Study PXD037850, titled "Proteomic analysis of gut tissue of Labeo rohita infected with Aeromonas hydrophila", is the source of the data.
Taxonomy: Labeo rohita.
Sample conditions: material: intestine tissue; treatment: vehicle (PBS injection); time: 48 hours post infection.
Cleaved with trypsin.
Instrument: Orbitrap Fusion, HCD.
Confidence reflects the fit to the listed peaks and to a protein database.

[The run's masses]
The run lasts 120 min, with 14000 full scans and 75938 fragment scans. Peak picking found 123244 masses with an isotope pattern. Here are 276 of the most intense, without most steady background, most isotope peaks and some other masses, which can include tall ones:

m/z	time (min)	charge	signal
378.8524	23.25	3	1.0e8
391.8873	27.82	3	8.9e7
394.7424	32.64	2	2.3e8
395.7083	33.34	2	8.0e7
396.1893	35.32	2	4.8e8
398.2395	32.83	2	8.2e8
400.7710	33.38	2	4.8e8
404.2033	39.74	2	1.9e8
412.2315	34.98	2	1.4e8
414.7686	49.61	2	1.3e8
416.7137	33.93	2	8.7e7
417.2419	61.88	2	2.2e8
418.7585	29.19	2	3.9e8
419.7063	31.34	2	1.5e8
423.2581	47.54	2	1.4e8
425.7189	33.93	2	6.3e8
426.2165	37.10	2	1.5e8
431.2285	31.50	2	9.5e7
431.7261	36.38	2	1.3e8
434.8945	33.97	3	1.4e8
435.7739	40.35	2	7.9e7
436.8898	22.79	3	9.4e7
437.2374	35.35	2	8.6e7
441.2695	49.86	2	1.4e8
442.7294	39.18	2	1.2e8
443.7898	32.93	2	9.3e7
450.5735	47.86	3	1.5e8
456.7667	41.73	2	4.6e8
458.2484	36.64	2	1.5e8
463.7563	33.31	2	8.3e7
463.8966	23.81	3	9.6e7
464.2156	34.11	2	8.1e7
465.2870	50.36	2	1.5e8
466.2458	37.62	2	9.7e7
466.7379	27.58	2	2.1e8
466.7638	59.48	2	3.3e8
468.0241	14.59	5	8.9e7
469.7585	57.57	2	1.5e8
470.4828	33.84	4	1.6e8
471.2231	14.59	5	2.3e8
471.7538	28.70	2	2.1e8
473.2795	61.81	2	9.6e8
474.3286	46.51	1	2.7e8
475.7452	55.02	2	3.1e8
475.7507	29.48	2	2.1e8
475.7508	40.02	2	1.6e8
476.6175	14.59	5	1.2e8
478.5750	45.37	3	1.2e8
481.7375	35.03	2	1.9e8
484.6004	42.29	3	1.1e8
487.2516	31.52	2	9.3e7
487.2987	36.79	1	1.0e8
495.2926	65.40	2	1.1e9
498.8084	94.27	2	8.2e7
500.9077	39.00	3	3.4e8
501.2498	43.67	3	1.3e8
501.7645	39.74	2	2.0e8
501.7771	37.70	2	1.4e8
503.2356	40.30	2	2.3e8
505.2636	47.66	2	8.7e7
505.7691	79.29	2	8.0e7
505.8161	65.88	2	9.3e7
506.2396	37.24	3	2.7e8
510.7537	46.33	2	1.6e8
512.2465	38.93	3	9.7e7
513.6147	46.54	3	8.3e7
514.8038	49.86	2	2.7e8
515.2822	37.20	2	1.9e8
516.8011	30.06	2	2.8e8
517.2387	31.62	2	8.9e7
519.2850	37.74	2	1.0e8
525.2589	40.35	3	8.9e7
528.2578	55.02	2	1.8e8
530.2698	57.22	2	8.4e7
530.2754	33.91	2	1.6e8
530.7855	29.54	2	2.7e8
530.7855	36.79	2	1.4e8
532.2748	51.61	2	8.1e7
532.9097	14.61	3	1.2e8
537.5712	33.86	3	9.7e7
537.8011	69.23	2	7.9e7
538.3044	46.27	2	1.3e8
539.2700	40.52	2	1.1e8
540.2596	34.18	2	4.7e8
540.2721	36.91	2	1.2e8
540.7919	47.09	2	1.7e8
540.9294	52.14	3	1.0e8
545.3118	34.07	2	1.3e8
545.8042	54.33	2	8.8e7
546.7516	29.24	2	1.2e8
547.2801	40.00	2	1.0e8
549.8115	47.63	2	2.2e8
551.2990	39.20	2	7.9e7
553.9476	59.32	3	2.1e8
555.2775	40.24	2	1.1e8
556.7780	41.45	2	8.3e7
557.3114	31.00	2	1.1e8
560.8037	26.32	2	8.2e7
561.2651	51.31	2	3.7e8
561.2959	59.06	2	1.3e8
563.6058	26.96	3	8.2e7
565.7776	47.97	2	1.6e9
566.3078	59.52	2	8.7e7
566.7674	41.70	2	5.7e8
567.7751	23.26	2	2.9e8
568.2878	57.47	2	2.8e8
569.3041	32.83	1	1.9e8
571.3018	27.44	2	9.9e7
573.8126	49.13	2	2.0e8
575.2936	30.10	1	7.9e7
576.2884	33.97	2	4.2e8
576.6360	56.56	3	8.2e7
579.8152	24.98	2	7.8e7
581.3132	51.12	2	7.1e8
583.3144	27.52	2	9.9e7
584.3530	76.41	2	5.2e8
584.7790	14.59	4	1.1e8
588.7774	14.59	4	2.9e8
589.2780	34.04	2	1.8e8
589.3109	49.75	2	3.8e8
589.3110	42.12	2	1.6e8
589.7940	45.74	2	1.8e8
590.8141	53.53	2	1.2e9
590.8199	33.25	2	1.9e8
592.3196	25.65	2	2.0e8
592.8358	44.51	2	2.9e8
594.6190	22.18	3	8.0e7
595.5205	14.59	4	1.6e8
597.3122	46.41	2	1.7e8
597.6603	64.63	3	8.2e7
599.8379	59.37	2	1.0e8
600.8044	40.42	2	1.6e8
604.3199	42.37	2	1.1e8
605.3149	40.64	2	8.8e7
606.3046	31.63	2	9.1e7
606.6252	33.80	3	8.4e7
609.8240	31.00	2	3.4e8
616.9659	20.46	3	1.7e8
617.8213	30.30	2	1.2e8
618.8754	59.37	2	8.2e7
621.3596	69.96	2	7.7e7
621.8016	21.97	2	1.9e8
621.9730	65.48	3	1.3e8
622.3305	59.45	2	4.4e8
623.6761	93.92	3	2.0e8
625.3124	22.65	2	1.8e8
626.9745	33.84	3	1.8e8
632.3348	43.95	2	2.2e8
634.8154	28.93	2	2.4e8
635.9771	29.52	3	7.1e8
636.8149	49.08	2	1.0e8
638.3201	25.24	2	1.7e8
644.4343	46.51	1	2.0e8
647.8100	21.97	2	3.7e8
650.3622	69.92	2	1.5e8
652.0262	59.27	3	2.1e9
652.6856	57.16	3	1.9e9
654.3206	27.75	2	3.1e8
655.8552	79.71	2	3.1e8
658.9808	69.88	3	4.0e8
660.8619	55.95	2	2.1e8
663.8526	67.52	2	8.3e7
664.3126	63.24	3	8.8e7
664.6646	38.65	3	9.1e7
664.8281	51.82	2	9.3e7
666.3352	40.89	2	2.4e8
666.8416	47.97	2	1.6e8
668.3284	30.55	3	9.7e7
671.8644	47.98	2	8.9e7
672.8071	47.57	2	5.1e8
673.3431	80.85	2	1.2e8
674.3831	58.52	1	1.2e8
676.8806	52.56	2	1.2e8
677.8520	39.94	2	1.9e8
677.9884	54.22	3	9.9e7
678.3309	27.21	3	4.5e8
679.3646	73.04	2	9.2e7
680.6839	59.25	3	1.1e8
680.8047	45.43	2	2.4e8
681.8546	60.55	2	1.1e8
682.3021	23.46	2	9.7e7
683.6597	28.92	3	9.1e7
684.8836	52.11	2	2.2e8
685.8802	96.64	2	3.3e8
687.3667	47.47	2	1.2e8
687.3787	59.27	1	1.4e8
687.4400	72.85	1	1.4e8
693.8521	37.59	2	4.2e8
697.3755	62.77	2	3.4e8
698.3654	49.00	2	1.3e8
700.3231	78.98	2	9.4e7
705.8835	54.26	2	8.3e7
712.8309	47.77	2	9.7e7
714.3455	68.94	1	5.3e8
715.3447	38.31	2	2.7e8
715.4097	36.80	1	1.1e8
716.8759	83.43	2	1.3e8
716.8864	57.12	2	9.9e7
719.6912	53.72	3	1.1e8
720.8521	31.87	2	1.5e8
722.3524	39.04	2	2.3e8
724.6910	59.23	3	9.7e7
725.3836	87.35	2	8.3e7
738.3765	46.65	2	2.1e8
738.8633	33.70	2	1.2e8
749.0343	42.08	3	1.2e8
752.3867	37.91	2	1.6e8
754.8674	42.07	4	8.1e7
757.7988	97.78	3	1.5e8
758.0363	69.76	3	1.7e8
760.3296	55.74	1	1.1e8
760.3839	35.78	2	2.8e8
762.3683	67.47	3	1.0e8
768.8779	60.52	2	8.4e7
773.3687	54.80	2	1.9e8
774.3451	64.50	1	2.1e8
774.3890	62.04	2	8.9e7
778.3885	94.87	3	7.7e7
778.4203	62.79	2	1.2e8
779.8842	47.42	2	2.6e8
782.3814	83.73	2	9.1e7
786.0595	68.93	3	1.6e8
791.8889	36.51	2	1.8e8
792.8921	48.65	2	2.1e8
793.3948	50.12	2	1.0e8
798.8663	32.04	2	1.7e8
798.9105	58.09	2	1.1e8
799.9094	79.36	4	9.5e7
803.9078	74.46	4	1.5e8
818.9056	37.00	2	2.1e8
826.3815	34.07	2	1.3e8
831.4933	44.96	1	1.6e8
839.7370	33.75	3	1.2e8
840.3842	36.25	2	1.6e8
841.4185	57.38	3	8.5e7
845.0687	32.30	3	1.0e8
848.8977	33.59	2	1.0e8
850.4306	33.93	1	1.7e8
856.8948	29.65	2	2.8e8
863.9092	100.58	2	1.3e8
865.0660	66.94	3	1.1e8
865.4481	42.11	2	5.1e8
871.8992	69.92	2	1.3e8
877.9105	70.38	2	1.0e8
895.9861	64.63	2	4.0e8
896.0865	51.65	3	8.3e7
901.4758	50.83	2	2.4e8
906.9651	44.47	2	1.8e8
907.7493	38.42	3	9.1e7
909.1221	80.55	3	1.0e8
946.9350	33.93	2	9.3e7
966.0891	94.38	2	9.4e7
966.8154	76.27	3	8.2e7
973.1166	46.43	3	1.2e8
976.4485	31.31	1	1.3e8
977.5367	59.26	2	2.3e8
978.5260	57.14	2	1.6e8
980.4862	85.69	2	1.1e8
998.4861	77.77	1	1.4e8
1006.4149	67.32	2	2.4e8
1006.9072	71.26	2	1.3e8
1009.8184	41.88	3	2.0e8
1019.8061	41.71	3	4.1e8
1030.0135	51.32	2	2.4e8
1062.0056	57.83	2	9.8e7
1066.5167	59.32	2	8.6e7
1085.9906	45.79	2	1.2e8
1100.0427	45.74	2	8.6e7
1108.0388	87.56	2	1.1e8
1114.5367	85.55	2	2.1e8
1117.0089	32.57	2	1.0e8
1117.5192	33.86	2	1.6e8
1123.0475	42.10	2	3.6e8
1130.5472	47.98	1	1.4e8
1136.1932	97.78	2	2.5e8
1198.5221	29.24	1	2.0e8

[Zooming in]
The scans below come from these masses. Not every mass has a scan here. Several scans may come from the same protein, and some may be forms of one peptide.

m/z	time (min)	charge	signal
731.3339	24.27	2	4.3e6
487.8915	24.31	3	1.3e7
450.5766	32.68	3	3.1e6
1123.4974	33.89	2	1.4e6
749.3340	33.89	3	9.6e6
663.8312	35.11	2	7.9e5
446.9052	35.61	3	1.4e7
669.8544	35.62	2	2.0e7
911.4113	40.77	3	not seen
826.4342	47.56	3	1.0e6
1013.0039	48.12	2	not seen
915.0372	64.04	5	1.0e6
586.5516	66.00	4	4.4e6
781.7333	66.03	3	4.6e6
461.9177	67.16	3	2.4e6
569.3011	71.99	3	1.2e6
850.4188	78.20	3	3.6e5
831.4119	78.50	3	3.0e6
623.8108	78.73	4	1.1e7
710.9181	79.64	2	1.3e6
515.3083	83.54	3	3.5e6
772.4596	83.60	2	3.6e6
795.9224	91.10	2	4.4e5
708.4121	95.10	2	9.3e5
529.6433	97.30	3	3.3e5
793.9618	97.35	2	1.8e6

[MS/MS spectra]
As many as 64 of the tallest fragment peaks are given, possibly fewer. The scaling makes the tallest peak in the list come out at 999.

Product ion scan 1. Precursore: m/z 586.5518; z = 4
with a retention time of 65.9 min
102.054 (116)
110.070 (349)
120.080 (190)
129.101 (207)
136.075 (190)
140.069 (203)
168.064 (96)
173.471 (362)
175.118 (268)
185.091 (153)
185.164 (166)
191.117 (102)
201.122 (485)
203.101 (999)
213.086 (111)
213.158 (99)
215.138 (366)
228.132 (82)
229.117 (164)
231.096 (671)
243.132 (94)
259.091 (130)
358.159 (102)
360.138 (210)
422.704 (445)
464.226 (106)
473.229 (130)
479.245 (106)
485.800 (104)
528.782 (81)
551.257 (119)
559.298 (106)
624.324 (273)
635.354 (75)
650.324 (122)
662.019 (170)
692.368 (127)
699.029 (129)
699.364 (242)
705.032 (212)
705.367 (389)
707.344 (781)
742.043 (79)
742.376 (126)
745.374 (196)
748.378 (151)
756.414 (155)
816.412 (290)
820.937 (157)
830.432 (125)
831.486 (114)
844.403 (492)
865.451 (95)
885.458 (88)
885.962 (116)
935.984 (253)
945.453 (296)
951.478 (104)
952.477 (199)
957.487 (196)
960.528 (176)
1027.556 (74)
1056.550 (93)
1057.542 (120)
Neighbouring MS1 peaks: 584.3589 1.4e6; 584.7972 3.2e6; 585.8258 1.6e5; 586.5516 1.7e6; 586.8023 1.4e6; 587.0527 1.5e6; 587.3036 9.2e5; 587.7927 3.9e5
Matched peaks:
175.12 y1+
551.26 y4+
650.32 y5+
707.34 y6+
844.40 y7+
422.70 y7++
957.49 y8+
479.25 y8++
1056.55 y9+
528.78 y9++
692.37 y12++
756.41 y13++
820.94 y14++
885.46 y15++
935.98 y16++
624.32 y16+++
662.02 y17+++
705.03 y18+++
231.10 b2+
360.14 b3+
213.09 b2-H2O+
203.10 a2+
185.16 int. VL-CO
213.16 int. VL
215.14 int. IT
243.13 int. EI
259.09 int. EE
102.05 Imm-E
110.07 Imm-H
120.08 Imm-F
705.37 y18+++ isotope
885.96 y15++ isotope
Peptide call: TEEITEEKDVLVLHGVNFDR, confident

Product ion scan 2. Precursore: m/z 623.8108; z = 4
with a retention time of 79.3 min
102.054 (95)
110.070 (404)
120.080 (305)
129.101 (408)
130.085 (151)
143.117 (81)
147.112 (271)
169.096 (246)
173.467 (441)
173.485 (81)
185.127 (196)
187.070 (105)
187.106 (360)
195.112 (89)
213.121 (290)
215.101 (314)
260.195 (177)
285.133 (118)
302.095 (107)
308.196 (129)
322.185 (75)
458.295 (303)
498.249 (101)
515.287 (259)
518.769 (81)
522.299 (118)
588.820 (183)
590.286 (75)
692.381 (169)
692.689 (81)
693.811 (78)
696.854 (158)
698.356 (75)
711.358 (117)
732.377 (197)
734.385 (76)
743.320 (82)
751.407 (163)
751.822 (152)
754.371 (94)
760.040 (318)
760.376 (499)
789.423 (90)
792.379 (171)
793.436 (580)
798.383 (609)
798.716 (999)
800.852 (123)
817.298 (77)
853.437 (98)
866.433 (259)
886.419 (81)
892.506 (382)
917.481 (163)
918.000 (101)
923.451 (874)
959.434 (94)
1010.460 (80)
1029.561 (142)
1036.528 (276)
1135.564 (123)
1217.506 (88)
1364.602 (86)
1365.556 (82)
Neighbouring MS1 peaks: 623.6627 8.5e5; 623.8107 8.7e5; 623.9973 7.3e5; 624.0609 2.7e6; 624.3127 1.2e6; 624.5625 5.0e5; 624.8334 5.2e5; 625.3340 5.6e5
Matched peaks:
147.11 y1+
260.20 y2+
458.30 y4+
793.44 y7+
892.51 y8+
1029.56 y9+
515.29 y9++
588.82 y10++
696.85 y12++
732.38 y13++
853.44 y15++
917.48 y16++
760.04 y20+++
798.38 y21+++
215.10 b2+
800.85 b14++
129.10 y1-H2O+
130.09 y1-NH3+
187.11 a2+
185.13 int. LA
187.07 int. GE
285.13 int. FH
302.10 int. DGE
102.05 Imm-E
110.07 Imm-H
120.08 Imm-F
760.38 y20+++ isotope
798.72 y21+++ isotope
Peptide call: VDGEEEKELASEFHVTSFPTLK, confident

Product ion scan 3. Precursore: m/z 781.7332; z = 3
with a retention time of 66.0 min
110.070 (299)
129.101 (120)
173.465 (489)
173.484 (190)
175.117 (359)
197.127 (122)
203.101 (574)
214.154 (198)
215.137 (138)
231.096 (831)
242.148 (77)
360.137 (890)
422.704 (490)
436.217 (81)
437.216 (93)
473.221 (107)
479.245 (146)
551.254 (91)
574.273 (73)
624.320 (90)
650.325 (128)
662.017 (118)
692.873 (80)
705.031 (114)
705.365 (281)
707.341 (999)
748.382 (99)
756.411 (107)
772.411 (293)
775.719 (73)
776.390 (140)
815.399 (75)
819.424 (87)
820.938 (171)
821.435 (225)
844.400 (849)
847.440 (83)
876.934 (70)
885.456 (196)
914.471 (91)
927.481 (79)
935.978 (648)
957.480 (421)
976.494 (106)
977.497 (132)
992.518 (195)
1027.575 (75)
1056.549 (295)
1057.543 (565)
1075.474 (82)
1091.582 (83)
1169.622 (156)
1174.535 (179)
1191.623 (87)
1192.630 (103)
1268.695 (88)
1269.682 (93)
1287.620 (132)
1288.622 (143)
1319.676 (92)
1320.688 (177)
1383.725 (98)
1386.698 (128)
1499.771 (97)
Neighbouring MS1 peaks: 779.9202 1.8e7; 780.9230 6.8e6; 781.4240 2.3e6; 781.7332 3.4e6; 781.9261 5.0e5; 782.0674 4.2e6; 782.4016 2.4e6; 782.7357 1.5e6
The same neutral mass as scan 1, at another charge and at about the same time. Recurring here: that scan's y8++, y9+, y13++, y14++, y15++, y16++, y17+++ and y18+++.
Matched peaks:
175.12 y1+
437.22 y3+
551.25 y4+
650.33 y5+
707.34 y6+
844.40 y7+
422.70 y7++
957.48 y8+
479.25 y8++
1056.55 y9+
1169.62 y10+
1268.70 y11+
1383.73 y12+
756.41 y13++
820.94 y14++
885.46 y15++
935.98 y16++
992.52 y17++
662.02 y17+++
705.03 y18+++
231.10 b2+
360.14 b3+
473.22 b4+
574.27 b5+
1075.47 b9+
1174.54 b10+
1287.62 b11+
1386.70 b12+
1499.77 b13+
876.93 y15-NH3++
203.10 a2+
775.72 precursor-H2O+++
197.13 int. IT-H2O
215.14 int. IT
110.07 Imm-H
705.37 y18+++ isotope
821.44 y14++ isotope
1288.62 b11+ isotope
Peptide call: TEEITEEKDVLVLHGVNFDR, confident

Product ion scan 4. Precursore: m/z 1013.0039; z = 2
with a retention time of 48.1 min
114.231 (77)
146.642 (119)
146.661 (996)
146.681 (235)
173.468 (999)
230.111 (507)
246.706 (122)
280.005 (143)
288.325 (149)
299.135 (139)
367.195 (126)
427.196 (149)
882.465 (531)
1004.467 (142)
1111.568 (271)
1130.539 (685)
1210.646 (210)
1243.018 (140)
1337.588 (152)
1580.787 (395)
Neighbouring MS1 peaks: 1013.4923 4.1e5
Matched peaks:
882.47 y8+
1111.57 y10+
1210.65 y11+
1580.79 y14+
230.11 b2+
299.14 b3-H2O+
427.20 b4-H2O+
1004.47 precursor-NH3++
Peptide call: TQSQPSWVTQPQTSPQPK, probable

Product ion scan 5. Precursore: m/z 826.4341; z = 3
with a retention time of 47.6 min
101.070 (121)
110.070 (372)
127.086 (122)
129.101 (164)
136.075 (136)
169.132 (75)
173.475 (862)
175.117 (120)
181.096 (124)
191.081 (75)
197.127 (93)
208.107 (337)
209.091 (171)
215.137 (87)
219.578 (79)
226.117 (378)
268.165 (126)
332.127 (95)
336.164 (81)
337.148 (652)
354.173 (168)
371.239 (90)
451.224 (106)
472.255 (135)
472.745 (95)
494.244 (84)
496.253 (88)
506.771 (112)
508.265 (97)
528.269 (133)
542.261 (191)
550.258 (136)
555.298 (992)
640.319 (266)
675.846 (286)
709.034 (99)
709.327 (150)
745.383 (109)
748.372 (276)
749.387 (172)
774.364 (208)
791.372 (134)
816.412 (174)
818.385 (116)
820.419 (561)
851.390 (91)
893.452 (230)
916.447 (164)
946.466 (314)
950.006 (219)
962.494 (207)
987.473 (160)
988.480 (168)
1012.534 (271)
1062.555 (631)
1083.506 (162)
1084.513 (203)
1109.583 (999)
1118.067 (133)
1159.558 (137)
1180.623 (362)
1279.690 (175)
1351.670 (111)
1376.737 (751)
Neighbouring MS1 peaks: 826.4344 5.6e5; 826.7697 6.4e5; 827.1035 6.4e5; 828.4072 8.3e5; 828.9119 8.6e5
Matched peaks:
175.12 y1+
371.24 y3+
816.41 y7+
1012.53 y9+
506.77 y9++
1109.58 y10+
555.30 y10++
1180.62 y11+
1279.69 y12+
1376.74 y13+
950.01 y18++
1062.56 y20++
226.12 b2+
354.17 b3+
451.22 b4+
893.45 b8+
1118.07 y21-NH3++
208.11 b2-H2O+
209.09 b2-NH3+
336.16 b3-H2O+
337.15 b3-NH3+
946.47 b9-H2O+
1084.51 b10-NH3+
542.26 b10-H2O++
640.32 b12-H2O++
1351.67 b13-NH3+
675.85 b13-H2O++
101.07 a1+
820.42 precursor-H2O+++
169.13 int. PV-CO
197.13 int. PV
268.17 int. PVA
110.07 Imm-H
Peptide call: QPQPQINSAHPVAPPVTQSEPVR, confident

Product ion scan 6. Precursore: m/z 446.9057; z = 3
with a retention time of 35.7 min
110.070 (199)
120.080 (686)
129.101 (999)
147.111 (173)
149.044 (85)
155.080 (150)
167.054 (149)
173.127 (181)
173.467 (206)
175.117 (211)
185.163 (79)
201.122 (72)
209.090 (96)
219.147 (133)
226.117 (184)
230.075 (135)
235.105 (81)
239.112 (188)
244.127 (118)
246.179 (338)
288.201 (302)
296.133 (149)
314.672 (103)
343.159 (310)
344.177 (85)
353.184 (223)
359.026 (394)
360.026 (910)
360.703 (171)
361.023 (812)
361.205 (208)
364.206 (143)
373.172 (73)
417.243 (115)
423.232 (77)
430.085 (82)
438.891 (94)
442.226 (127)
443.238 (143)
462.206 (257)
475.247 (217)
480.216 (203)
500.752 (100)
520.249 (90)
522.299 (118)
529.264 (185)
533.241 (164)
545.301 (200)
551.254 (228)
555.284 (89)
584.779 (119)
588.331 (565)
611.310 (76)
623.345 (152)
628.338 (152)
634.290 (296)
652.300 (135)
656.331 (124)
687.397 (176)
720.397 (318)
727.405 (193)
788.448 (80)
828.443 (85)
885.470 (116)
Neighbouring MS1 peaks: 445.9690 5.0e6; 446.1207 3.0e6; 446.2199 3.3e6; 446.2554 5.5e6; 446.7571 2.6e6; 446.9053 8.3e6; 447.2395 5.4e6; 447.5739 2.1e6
Matched peaks:
147.11 y1+
246.18 y2+
361.21 y3+
475.25 y4+
588.33 y5+
687.40 y6+
788.45 y7+
239.11 b2+
296.13 b3+
480.22 b5+
551.25 b6+
652.30 b7+
129.10 y1-H2O+
344.18 y3-NH3+
462.21 b5-H2O+
533.24 b6-H2O+
634.29 b7-H2O+
343.16 int. LND
442.23 int. VLND
110.07 Imm-H
Peptide call: HTGPSATVLNDVK, confident

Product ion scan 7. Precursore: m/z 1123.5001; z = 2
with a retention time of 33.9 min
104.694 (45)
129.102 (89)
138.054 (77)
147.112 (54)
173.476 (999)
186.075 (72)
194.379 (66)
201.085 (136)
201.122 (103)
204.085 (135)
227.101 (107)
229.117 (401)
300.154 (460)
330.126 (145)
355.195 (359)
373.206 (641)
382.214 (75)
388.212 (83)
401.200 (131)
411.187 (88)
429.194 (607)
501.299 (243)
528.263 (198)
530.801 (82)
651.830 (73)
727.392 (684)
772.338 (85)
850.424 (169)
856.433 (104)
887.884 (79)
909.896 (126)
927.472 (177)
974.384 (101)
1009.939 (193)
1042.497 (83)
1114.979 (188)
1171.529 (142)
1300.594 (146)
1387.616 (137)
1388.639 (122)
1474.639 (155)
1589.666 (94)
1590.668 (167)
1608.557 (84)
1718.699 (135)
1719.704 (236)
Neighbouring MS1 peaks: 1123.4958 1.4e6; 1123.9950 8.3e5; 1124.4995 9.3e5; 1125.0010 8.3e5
Matched peaks:
147.11 y1+
373.21 y3+
501.30 y4+
727.39 y6+
856.43 y7+
927.47 y8+
1042.50 y9+
1171.53 y10+
1300.59 y11+
1387.62 y12+
1474.64 y13+
1589.67 y14+
1718.70 y15+
229.12 b2+
300.15 b3+
429.19 b4+
528.26 b5+
772.34 b7+
129.10 y1-H2O+
355.20 y3-H2O+
411.19 b4-H2O+
201.12 a2+
401.20 a4+
1114.98 precursor-NH3++
201.09 int. EA
227.10 int. EP
330.13 int. EAE
1590.67 y14+ isotope
1719.70 y15+ isotope
Peptide call: VEAEVEDSSEEDAEPEKPEK, confident

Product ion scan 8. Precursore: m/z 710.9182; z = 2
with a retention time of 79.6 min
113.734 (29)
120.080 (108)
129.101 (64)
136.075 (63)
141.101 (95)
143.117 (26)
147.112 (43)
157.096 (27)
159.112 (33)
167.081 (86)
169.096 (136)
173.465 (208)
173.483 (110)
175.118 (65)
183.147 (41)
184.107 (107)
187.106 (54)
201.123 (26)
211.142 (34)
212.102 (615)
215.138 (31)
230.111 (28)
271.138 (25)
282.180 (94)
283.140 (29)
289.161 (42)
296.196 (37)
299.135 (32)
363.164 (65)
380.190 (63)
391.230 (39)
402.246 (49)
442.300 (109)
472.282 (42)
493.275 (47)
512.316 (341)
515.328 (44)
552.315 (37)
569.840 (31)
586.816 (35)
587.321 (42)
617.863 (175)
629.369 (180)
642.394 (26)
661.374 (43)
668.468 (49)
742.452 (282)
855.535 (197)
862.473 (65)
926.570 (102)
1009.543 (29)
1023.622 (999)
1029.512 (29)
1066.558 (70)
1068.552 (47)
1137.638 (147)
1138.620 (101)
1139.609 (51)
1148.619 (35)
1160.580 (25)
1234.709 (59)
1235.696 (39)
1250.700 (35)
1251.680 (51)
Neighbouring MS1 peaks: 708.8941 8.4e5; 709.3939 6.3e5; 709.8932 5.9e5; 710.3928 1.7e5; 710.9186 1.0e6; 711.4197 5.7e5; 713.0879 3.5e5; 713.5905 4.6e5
Matched peaks:
175.12 y1+
289.16 y2+
402.25 y3+
515.33 y4+
629.37 y5+
742.45 y6+
855.54 y7+
926.57 y8+
1023.62 y9+
512.32 y9++
1234.71 y11+
617.86 y11++
661.37 y12++
187.11 b2+
169.10 b2-H2O+
380.19 b4-H2O+
159.11 a2+
184.11 int. PN-CO
212.10 int. PN
282.18 int. PAL
283.14 int. NPA
299.14 int. SPN
493.28 int. PNPAL
Peptide call: VSPNPALLNLLNR, confident

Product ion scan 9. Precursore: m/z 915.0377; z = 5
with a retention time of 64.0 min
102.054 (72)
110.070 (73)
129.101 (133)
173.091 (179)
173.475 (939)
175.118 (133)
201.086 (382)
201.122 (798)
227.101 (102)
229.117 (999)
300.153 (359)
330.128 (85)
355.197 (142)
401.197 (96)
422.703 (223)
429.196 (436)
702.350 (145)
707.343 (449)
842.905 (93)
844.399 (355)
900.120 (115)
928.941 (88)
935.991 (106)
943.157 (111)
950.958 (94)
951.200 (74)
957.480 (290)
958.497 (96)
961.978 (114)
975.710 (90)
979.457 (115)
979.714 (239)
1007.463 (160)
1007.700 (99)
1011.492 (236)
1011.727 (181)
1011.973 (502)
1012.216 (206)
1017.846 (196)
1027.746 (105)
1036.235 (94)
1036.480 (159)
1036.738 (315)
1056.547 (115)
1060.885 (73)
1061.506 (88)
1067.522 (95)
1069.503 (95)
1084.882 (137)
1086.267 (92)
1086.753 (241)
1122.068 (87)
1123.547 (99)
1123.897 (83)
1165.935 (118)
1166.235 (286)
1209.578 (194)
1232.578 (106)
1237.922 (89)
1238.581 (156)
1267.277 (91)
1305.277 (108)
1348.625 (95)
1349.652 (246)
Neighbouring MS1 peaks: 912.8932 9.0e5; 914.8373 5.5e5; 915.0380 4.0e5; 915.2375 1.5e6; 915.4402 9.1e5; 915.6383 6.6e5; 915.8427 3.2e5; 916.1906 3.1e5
Matched peaks:
175.12 y1+
707.34 y6+
844.40 y7+
422.70 y7++
957.48 y8+
1056.55 y9+
935.99 y16++
1017.85 y26+++
1237.92 y32+++
1305.28 y34+++
229.12 b2+
300.15 b3+
429.20 b4+
201.12 a2+
401.20 a4+
330.13 int. EAE
355.20 int. PEK
102.05 Imm-E
110.07 Imm-H
Peptide call: VEAEVEDSSEEDAEPEKPEKTEEITEEKDVLVLHGVNFDR picked at isotope +1, probable

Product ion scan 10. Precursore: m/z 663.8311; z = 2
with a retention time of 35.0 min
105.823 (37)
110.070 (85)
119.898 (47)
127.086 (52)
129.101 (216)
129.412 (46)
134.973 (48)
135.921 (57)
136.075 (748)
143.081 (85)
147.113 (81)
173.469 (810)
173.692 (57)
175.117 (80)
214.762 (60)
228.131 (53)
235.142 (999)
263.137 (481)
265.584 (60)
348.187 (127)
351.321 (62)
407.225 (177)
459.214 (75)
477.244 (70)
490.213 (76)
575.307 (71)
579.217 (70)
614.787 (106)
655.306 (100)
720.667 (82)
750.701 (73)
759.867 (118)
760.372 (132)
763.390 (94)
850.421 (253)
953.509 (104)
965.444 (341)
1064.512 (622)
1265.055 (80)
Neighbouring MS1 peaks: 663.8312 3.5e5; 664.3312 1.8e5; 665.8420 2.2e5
Matched peaks:
147.11 y1+
348.19 y3+
575.31 y5+
763.39 y7+
850.42 y8+
965.44 y9+
1064.51 y10+
263.14 b2+
129.10 y1-H2O+
459.21 y4-NH3+
235.14 a2+
655.31 precursor-NH3++
228.13 int. VQ
136.08 Imm-Y
Peptide call: YVVDSSTVQSNK, confident

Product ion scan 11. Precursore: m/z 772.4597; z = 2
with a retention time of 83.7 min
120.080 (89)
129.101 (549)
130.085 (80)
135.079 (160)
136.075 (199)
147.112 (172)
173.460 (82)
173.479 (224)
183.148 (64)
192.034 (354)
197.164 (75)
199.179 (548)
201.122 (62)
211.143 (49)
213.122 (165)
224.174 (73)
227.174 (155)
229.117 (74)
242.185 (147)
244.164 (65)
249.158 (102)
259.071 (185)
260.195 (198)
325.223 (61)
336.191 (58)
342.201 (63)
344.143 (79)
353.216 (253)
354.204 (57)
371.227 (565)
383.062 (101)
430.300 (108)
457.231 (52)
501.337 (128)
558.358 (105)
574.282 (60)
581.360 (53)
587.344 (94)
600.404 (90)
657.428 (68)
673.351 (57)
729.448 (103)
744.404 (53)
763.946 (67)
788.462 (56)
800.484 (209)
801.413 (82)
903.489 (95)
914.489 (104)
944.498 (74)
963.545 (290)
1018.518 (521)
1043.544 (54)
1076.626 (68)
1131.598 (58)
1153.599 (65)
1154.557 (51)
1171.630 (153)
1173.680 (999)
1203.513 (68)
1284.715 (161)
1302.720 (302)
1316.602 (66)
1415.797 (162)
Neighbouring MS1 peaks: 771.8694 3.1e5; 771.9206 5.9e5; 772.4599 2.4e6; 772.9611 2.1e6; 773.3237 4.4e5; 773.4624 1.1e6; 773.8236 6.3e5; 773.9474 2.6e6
Matched peaks:
147.11 y1+
260.20 y2+
430.30 y4+
501.34 y5+
600.40 y6+
729.45 y7+
800.48 y8+
963.55 y9+
1076.63 y10+
1173.68 y11+
587.34 y11++
1302.72 y12+
1415.80 y13+
242.19 b2+
371.23 b3+
581.36 b5+
944.50 b8+
1171.63 b11+
1284.72 b12+
129.10 y1-H2O+
130.09 y1-NH3+
224.17 b2-H2O+
353.22 b3-H2O+
354.20 b3-NH3+
763.95 precursor-NH3++
183.15 int. PI-CO
199.18 int. LL-CO
201.12 int. EV-CO
211.14 int. PI
227.17 int. LL
229.12 int. EV
574.28 int. PIYAE
673.35 int. PIYAEV
136.08 Imm-Y
Peptide call: KLEPIYAEVAGLLK, confident

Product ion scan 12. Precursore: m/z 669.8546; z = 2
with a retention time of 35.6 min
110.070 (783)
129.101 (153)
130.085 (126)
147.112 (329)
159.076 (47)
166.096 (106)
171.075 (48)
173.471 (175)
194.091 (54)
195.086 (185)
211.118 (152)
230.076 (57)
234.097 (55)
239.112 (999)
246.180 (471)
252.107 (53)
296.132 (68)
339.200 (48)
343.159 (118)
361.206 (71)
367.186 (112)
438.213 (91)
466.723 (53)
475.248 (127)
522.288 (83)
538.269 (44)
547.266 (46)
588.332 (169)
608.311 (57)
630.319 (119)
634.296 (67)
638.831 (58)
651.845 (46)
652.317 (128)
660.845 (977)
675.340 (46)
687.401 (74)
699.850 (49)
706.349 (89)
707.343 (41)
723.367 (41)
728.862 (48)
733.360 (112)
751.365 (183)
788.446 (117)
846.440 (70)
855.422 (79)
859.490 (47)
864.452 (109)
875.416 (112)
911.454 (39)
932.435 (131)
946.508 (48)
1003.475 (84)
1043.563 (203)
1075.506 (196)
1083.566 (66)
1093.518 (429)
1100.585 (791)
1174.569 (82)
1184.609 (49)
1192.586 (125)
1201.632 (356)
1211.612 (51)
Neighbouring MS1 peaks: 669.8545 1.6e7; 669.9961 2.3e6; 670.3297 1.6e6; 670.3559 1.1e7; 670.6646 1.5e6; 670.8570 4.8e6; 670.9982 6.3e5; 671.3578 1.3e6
Same neutral mass as scan 6, at another charge and at about the same time. Recurring here: scan 6's b3+, y1+, y2+, y3+, y4+, y5+, y6+ and y7+.
Matched peaks:
147.11 y1+
246.18 y2+
361.21 y3+
475.25 y4+
588.33 y5+
687.40 y6+
788.45 y7+
859.49 y8+
946.51 y9+
1043.56 y10+
522.29 y10++
1100.59 y11+
1201.63 y12+
239.11 b2+
296.13 b3+
751.37 b8+
864.45 b9+
1093.52 b11+
547.27 b11++
1192.59 b12+
129.10 y1-H2O+
130.09 y1-NH3+
1083.57 y11-NH3+
1184.61 y12-NH3+
634.30 b7-H2O+
733.36 b8-H2O+
367.19 b8-H2O++
846.44 b9-H2O+
1075.51 b11-H2O+
1174.57 b12-H2O+
211.12 a2+
660.85 precursor-H2O++
159.08 int. TG
230.08 int. ND
343.16 int. LND
110.07 Imm-H
Peptide call: HTGPSATVLNDVK, confident

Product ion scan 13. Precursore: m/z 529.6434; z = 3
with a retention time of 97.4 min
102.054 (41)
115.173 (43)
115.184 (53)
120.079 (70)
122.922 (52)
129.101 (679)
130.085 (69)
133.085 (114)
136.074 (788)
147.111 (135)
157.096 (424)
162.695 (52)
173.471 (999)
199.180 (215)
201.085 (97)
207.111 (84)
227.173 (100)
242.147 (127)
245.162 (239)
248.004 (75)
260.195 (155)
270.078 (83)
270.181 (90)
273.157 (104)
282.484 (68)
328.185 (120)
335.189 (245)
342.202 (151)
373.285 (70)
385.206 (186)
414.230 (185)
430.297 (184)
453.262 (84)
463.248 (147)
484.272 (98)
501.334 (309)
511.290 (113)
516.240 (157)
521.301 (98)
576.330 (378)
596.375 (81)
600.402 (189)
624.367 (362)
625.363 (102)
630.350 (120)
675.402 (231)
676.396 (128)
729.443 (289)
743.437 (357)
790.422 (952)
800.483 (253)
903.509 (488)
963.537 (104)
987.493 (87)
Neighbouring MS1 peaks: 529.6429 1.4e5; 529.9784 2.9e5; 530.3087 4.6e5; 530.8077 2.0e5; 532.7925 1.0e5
Relative to scan 11, the neutral mass is about 43.00 Da heavier. The peaks in common include scan 11's y1+, y2+, y4+, y5+, y6+, y7+, y8+ and y9+. Shifted by that mass: that scan's b3+ to 414.23, b5+ to 624.37, b8+ to 987.49.
Matched peaks:
147.11 y1+
260.20 y2+
373.29 y3+
430.30 y4+
501.33 y5+
600.40 y6+
729.44 y7+
800.48 y8+
963.54 y9+
414.23 b3+
511.29 b4+
624.37 b5+
987.49 b8+
129.10 y1-H2O+
130.09 y1-NH3+
385.21 b6-H2O++
596.38 a5+
242.15 int. AGL
102.05 Imm-E
136.07 Imm-Y
Peptide call: (+43.01)-KLEPIYAEVAGLLK, likely

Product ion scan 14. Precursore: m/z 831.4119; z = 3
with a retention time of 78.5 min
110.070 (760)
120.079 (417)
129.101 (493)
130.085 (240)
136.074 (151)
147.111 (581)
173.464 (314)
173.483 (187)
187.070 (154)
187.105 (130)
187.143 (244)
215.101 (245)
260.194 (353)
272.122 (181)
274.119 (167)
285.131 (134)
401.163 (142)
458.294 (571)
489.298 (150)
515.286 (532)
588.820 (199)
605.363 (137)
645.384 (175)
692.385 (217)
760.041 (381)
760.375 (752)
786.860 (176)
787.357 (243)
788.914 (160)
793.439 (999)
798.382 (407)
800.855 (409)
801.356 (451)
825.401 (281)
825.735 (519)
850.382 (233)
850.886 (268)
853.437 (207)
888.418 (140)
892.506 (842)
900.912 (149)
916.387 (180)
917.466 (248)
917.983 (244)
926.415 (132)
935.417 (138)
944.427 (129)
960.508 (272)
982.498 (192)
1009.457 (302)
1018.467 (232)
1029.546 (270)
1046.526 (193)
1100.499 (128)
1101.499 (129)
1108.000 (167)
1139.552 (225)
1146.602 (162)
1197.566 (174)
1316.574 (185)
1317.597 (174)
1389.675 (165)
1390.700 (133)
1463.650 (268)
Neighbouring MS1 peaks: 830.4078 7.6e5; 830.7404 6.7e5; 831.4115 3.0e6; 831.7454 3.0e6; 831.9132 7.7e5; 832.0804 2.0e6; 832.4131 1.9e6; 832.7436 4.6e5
Same neutral mass as scan 2, in a different charge state. Recurring here: scan 2's y4+, y7+, y8+, y9++, y10++, y15++, y20+++ and y21+++.
Matched peaks:
147.11 y1+
260.19 y2+
458.29 y4+
605.36 y5+
692.39 y6+
793.44 y7+
892.51 y8+
515.29 y9++
588.82 y10++
788.91 y14++
853.44 y15++
1046.53 y18++
1139.55 y20++
760.04 y20+++
798.38 y21+++
215.10 b2+
272.12 b3+
401.16 b4+
916.39 b8+
1100.50 b10+
1316.57 b12+
1463.65 b13+
800.86 b14++
850.38 b15++
900.91 b16++
944.43 b17++
129.10 y1-H2O+
130.09 y1-NH3+
935.42 b17-H2O++
1108.00 b20-H2O++
187.11 a2+
825.40 precursor-H2O+++
825.74 precursor-NH3+++
187.07 int. GE
285.13 int. FH
110.07 Imm-H
120.08 Imm-F
760.38 y20+++ isotope
801.36 b14++ isotope
850.89 b15++ isotope
1101.50 b10+ isotope
Peptide call: VDGEEEKELASEFHVTSFPTLK, confident

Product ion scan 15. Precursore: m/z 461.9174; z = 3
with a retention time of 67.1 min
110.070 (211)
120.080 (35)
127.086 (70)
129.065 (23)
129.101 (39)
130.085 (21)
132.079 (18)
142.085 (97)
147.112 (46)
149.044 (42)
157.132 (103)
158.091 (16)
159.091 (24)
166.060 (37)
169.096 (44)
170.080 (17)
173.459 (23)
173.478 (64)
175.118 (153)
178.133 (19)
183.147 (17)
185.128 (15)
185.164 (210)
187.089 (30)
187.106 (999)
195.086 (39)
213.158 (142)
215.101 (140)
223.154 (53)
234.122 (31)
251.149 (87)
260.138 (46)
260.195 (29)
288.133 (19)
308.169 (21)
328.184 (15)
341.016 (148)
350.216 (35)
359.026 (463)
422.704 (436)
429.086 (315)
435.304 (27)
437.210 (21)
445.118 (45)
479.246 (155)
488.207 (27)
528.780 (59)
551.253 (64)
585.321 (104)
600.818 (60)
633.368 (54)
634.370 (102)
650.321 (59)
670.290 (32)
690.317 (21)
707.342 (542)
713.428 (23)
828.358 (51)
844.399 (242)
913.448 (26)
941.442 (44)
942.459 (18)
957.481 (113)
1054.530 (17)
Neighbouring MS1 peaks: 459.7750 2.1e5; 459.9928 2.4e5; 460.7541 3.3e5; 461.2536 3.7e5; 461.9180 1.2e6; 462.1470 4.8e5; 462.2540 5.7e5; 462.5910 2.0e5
Compared with scan 3, the neutral mass is about 959.45 Da lighter. The peaks in common include scan 3's y3+, y4+, y5+, y6+, y7+, y7++, y8+ and y8++.
Matched peaks:
175.12 y1+
437.21 y3+
551.25 y4+
650.32 y5+
707.34 y6+
844.40 y7+
422.70 y7++
957.48 y8+
479.25 y8++
528.78 y9++
585.32 y10++
215.10 b2+
328.18 b3+
158.09 y1-NH3+
690.32 y6-NH3+
187.11 a2+
185.16 int. VL-CO
195.09 int. HG
213.16 int. VL
223.15 int. LH-CO
251.15 int. LH
308.17 int. LHG
350.22 int. VLH
110.07 Imm-H
120.08 Imm-F
Peptide call: DVLVLHGVNFDR, confident

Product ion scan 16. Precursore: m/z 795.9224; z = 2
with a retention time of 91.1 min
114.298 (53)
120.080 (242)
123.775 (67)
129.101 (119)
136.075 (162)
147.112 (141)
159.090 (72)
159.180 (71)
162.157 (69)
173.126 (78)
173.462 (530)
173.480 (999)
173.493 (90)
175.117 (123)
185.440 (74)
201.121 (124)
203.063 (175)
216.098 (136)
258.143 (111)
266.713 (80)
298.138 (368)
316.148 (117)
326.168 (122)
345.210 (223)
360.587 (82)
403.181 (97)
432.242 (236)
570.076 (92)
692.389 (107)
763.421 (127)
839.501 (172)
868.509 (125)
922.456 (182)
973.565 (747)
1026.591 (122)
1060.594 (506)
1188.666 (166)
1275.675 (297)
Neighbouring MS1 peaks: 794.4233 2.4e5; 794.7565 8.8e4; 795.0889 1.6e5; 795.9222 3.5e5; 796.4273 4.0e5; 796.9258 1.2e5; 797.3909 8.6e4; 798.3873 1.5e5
Matched peaks:
147.11 y1+
345.21 y3+
432.24 y4+
692.39 y6+
763.42 y7+
973.57 y9+
1060.59 y10+
1188.67 y11+
1275.68 y12+
203.06 b2+
316.15 b3+
403.18 b4+
129.10 y1-H2O+
298.14 b3-H2O+
173.13 int. SL-CO
201.12 int. SL
216.10 int. SQ
120.08 Imm-F
Peptide call: DSLSQSPLAFLSPTK, confident

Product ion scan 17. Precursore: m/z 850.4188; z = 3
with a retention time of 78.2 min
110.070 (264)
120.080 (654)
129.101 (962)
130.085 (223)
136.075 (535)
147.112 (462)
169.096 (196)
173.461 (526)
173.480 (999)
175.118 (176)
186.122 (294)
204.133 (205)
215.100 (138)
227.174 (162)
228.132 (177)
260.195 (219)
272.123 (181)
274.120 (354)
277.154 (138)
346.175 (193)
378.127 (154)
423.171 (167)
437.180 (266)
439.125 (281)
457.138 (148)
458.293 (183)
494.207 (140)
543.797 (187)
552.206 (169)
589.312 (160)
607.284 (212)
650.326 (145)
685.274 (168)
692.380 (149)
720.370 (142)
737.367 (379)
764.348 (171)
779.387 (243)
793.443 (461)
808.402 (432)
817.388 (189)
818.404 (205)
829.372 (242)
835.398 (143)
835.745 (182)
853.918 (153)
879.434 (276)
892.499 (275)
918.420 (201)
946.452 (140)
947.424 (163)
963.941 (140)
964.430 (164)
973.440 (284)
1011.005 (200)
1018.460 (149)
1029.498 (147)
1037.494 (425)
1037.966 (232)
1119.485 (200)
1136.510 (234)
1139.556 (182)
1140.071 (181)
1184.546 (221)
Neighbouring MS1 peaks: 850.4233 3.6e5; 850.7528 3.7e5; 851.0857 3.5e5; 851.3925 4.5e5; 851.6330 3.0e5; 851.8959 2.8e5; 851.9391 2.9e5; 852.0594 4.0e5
Matched peaks:
147.11 y1+
260.20 y2+
458.29 y4+
692.38 y6+
793.44 y7+
892.50 y8+
543.80 y9++
1139.56 y19++
817.39 y21+++
215.10 b2+
272.12 b3+
829.37 b14++
129.10 y1-H2O+
130.09 y1-NH3+
963.94 b17-H2O++
964.43 b17-NH3++
1037.97 b18-NH3++
1136.51 b20-H2O++
346.18 int. FPT
110.07 Imm-H
120.08 Imm-F
Peptide call: VDGEEEKELASEFH(+57.02)VTSFPTLK, unlikely

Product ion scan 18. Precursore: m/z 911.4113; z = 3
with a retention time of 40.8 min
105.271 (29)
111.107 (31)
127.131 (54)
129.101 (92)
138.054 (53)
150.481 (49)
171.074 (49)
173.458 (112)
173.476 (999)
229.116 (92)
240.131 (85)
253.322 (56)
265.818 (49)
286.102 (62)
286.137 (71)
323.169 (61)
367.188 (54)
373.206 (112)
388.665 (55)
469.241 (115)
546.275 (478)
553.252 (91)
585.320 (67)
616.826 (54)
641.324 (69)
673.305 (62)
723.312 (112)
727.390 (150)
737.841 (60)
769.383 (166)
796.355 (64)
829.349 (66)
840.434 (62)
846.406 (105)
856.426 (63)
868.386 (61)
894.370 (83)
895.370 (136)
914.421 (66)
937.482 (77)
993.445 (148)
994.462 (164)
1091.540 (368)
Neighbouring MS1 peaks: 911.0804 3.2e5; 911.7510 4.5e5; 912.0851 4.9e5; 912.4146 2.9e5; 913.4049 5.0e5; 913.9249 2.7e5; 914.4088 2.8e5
Matched peaks:
373.21 y3+
727.39 y6+
856.43 y7+
229.12 b2+
585.32 b5+
129.10 y1-H2O+
894.37 b16-NH3++
Peptide call: VEEKVEAEVEDSSEEDAEPEKPEK picked at isotope +1, probable

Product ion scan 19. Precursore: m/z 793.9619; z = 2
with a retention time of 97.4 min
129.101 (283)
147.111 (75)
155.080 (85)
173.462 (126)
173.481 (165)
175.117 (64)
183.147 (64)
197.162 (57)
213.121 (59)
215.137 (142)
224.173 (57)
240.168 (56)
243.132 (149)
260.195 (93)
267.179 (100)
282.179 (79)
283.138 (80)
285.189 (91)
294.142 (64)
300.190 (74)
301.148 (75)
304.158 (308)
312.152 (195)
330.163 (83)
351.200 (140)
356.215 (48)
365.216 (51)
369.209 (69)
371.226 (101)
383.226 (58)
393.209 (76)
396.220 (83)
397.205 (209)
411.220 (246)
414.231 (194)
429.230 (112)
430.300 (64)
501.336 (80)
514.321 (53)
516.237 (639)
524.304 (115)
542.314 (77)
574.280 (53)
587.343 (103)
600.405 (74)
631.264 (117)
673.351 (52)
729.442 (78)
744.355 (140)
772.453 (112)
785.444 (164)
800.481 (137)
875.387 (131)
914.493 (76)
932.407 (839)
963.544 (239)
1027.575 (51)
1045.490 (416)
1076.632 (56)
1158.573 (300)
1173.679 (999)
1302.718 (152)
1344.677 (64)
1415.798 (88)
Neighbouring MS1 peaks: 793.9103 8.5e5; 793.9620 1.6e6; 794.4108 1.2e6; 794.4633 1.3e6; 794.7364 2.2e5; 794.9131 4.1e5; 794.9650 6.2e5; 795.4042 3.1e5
Relative to scan 11, the neutral mass is about 43.00 Da heavier. Recurring here: that scan's y7+, y8+, y9+, y10+, y11+, y11++, y12+ and y13+. Moved by the same mass: scan 11's b2+ to 285.19, b3+ to 414.23.
Matched peaks:
147.11 y1+
260.20 y2+
430.30 y4+
501.34 y5+
600.41 y6+
729.44 y7+
800.48 y8+
963.54 y9+
1076.63 y10+
1173.68 y11+
587.34 y11++
1302.72 y12+
1415.80 y13+
285.19 b2+
414.23 b3+
129.10 y1-H2O+
356.22 y7-H2O++
267.18 b2-H2O+
396.22 b3-H2O+
397.21 b3-NH3+
785.44 precursor-NH3++
574.28 int. PIYAE
673.35 int. PIYAEV
Peptide call: (+43.01)-KLEPIYAEVAGLLK, probable

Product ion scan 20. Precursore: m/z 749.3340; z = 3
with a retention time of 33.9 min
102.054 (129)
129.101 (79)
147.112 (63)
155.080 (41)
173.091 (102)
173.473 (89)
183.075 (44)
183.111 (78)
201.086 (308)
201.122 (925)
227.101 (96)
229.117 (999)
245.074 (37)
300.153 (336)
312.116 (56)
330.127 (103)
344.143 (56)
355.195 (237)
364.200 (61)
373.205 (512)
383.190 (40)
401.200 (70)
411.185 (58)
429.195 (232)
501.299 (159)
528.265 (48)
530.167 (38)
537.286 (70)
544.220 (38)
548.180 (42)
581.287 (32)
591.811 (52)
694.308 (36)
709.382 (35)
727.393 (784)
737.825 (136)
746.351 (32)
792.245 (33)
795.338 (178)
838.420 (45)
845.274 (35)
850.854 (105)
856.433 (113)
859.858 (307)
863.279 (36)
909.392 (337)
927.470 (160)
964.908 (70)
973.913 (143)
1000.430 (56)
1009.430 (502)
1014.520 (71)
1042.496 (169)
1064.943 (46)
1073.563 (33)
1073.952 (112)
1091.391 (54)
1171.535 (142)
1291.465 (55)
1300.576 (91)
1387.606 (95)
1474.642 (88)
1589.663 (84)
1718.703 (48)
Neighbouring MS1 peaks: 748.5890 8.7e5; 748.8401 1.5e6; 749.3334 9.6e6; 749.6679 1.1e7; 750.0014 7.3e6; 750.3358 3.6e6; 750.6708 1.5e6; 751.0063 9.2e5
Same neutral mass as scan 7, at another charge and at about the same time. The peaks in common include that scan's y8+, y9+, y10+, y11+, y12+, y13+, y14+ and y15+.
Matched peaks:
147.11 y1+
373.21 y3+
501.30 y4+
727.39 y6+
364.20 y6++
856.43 y7+
927.47 y8+
1042.50 y9+
1171.54 y10+
1300.58 y11+
1387.61 y12+
694.31 y12++
1474.64 y13+
737.83 y13++
1589.66 y14+
795.34 y14++
1718.70 y15+
859.86 y15++
909.39 y16++
973.91 y17++
1009.43 y18++
1073.95 y19++
229.12 b2+
300.15 b3+
429.20 b4+
528.27 b5+
129.10 y1-H2O+
355.20 y3-H2O+
709.38 y6-H2O+
838.42 y7-H2O+
850.85 y15-H2O++
964.91 y17-H2O++
1000.43 y18-H2O++
1064.94 y19-H2O++
411.19 b4-H2O+
201.12 a2+
401.20 a4+
173.09 int. EA-CO
183.08 int. EA-H2O
201.09 int. EA
227.10 int. EP
245.07 int. ED
312.12 int. EAE-H2O
330.13 int. EAE
344.14 int. VED
581.29 int. PEKPE
102.05 Imm-E
Peptide call: VEAEVEDSSEEDAEPEKPEK, confident

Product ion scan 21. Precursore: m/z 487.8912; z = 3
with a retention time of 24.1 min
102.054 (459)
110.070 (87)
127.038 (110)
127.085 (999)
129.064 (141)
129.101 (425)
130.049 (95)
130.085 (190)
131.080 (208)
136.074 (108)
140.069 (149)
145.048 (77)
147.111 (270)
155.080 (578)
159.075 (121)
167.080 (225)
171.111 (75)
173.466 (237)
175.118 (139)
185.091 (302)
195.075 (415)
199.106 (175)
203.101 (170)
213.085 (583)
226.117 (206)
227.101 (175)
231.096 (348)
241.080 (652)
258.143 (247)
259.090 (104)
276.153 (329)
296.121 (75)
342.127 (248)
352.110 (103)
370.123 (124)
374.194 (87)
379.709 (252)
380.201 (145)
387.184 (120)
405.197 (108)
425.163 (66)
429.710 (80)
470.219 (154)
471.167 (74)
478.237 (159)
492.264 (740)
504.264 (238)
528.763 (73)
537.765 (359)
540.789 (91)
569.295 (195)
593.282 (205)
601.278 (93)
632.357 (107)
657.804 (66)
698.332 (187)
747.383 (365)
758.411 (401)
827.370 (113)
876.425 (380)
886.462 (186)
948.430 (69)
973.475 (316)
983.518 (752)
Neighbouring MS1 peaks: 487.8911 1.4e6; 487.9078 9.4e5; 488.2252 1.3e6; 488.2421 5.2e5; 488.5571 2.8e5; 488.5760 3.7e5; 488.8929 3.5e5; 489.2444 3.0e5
Matched peaks:
147.11 y1+
276.15 y2+
405.20 y3+
203.10 y3++
504.26 y4+
632.36 y5+
747.38 y6+
374.19 y6++
876.43 y7+
973.48 y8+
537.77 y9++
259.09 b2+
129.10 y1-H2O+
130.09 y1-NH3+
258.14 y2-H2O+
387.18 y3-H2O+
429.71 y7-H2O++
478.24 y8-H2O++
528.76 y9-H2O++
593.28 y10-H2O++
657.80 y11-H2O++
241.08 b2-H2O+
370.12 b3-H2O+
471.17 b4-H2O+
102.05 a1+
231.10 a2+
342.13 int. PED
470.22 int. PEDK
698.33 int. PEDKVE
Peptide call: EEETPEDKVEEK, confident

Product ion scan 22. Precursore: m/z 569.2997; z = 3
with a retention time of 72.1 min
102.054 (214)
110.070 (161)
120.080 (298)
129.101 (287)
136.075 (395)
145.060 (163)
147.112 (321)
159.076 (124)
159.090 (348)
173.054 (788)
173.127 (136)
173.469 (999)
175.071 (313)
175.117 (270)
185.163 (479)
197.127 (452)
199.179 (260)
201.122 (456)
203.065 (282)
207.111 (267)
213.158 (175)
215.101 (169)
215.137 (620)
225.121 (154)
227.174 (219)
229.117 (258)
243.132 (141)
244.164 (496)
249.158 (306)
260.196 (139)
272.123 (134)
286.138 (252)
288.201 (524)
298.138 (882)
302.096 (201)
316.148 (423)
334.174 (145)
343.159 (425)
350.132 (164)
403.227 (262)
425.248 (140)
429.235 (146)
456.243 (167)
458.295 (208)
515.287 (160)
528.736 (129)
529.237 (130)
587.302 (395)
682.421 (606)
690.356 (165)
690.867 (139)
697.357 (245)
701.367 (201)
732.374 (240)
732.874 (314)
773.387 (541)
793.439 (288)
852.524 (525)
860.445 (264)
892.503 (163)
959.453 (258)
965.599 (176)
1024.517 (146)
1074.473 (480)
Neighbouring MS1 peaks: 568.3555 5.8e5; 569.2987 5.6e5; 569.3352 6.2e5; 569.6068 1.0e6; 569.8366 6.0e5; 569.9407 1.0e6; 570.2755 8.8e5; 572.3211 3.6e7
Relative to scan 14, the neutral mass is about 786.34 Da lighter. The peaks in common include scan 14's y1+, y2+, y4+, y7+, y8+ and y9++.
Matched peaks:
147.11 y1+
260.20 y2+
458.30 y4+
793.44 y7+
892.50 y8+
515.29 y9++
732.37 y13++
243.13 b2+
129.10 y1-H2O+
225.12 b2-H2O+
102.05 a1+
215.14 a2+
110.07 Imm-H
120.08 Imm-F
732.87 y13++ isotope
Peptide call: ELASEFHVTSFPTLK, confident

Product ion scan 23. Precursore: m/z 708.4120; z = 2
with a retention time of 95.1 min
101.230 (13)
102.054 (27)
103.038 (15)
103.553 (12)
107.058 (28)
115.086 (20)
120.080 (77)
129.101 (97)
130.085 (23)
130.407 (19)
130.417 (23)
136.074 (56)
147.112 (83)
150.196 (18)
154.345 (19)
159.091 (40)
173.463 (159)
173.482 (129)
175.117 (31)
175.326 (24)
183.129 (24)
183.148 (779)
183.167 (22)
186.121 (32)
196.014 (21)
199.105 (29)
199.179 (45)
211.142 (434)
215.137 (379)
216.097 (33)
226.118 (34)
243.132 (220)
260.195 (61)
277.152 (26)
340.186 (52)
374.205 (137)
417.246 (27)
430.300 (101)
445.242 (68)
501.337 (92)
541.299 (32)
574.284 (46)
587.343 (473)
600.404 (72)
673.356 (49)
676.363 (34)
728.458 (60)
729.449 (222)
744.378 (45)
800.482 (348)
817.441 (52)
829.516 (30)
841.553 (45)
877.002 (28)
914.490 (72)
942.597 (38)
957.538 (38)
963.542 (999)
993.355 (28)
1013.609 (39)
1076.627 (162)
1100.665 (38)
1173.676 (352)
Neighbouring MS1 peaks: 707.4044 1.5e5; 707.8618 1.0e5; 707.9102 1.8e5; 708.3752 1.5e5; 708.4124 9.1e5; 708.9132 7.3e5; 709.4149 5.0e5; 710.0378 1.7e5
Relative to scan 11, this peptide measures about 128.10 Da lighter. The peaks in common include scan 11's y5+, y6+, y7+, y8+, y9+, y10+, y11+ and y11++. Moved by the same mass: that scan's b3+ to 243.13 (b2+ here).
Matched peaks:
147.11 y1+
260.20 y2+
430.30 y4+
501.34 y5+
600.40 y6+
729.45 y7+
800.48 y8+
963.54 y9+
1076.63 y10+
1173.68 y11+
587.34 y11++
243.13 b2+
340.19 b3+
129.10 y1-H2O+
130.09 y1-NH3+
215.14 a2+
183.15 int. PI-CO
211.14 int. PI
277.15 int. IY
374.21 int. PIY
445.24 int. PIYA
574.28 int. PIYAE
102.05 Imm-E
136.07 Imm-Y
Peptide call: LEPIYAEVAGLLK, confident

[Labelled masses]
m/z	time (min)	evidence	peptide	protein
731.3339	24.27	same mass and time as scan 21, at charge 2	EEETPEDKVEEK	Protein disulfide-isomerase (A0ABQ8N100)
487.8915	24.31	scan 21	EEETPEDKVEEK	Protein disulfide-isomerase (A0ABQ8N100)
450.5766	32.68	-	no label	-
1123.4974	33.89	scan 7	VEAEVEDSSEEDAEPEKPEK	Protein disulfide-isomerase (A0ABQ8N100)
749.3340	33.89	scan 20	VEAEVEDSSEEDAEPEKPEK	Protein disulfide-isomerase (A0ABQ8N100)
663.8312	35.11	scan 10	YVVDSSTVQSNK	Synaptopodin-2 (A0ABQ8MH06)
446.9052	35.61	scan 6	HTGPSATVLNDVK	Protein disulfide-isomerase (A0ABQ8N100)
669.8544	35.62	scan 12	HTGPSATVLNDVK	Protein disulfide-isomerase (A0ABQ8N100)
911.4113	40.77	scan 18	VEEKVEAEVEDSSEEDAEPEKPEK picked at isotope +1	Protein disulfide-isomerase (A0ABQ8N100)
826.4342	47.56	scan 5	QPQPQINSAHPVAPPVTQSEPVR	Synaptopodin-2 (A0ABQ8MH06)
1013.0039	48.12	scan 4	TQSQPSWVTQPQTSPQPK	Synaptopodin-2 (A0ABQ8MH06)
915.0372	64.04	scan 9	VEAEVEDSSEEDAEPEKPEKTEEITEEKDVLVLHGVNFDR picked at isotope +1	Protein disulfide-isomerase (A0ABQ8N100)
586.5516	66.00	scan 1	TEEITEEKDVLVLHGVNFDR	Protein disulfide-isomerase (A0ABQ8N100)
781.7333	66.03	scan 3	TEEITEEKDVLVLHGVNFDR	Protein disulfide-isomerase (A0ABQ8N100)
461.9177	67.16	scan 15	DVLVLHGVNFDR	Protein disulfide-isomerase (A0ABQ8N100)
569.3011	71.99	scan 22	ELASEFHVTSFPTLK	Protein disulfide-isomerase (A0ABQ8N100)
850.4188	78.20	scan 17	VDGEEEKELASEFH(+57.02)VTSFPTLK (only a guess)	Protein disulfide-isomerase (A0ABQ8N100), if the peptide is right
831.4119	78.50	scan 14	VDGEEEKELASEFHVTSFPTLK	Protein disulfide-isomerase (A0ABQ8N100)
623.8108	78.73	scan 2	VDGEEEKELASEFHVTSFPTLK	Protein disulfide-isomerase (A0ABQ8N100)
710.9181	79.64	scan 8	VSPNPALLNLLNR	Synaptopodin-2 (A0ABQ8MH06)
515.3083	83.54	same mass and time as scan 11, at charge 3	KLEPIYAEVAGLLK	Protein disulfide-isomerase (A0ABQ8N100)
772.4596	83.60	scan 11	KLEPIYAEVAGLLK	Protein disulfide-isomerase (A0ABQ8N100)
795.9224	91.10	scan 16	DSLSQSPLAFLSPTK	Synaptopodin-2 (A0ABQ8MH06)
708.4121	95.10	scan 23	LEPIYAEVAGLLK	Protein disulfide-isomerase (A0ABQ8N100)
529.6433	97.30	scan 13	(+43.01)-KLEPIYAEVAGLLK (uncertain)	Protein disulfide-isomerase (A0ABQ8N100), if the peptide is right
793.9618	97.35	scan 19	(+43.01)-KLEPIYAEVAGLLK	Protein disulfide-isomerase (A0ABQ8N100)

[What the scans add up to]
- Scans 1, 2, 3, 6, 7, 9, 11, 12, 14, 15, 18, 19, 20, 21, 22 and 23: 11 peptides of Protein disulfide-isomerase (H4Q32_005533, A0ABQ8N100). These scans cover residues 21-76, 98-111, 122-143 and 172-184 of its 587 residues. Scans 13 and 17 may belong here too.
- Scans 4, 5, 8, 10 and 16: 5 peptides of Synaptopodin-2 (H4Q32_000934, A0ABQ8MH06). These scans cover residues 802-814, 956-978, 1033-1050, 1372-1383 and 1793-1807 of its 1865 residues.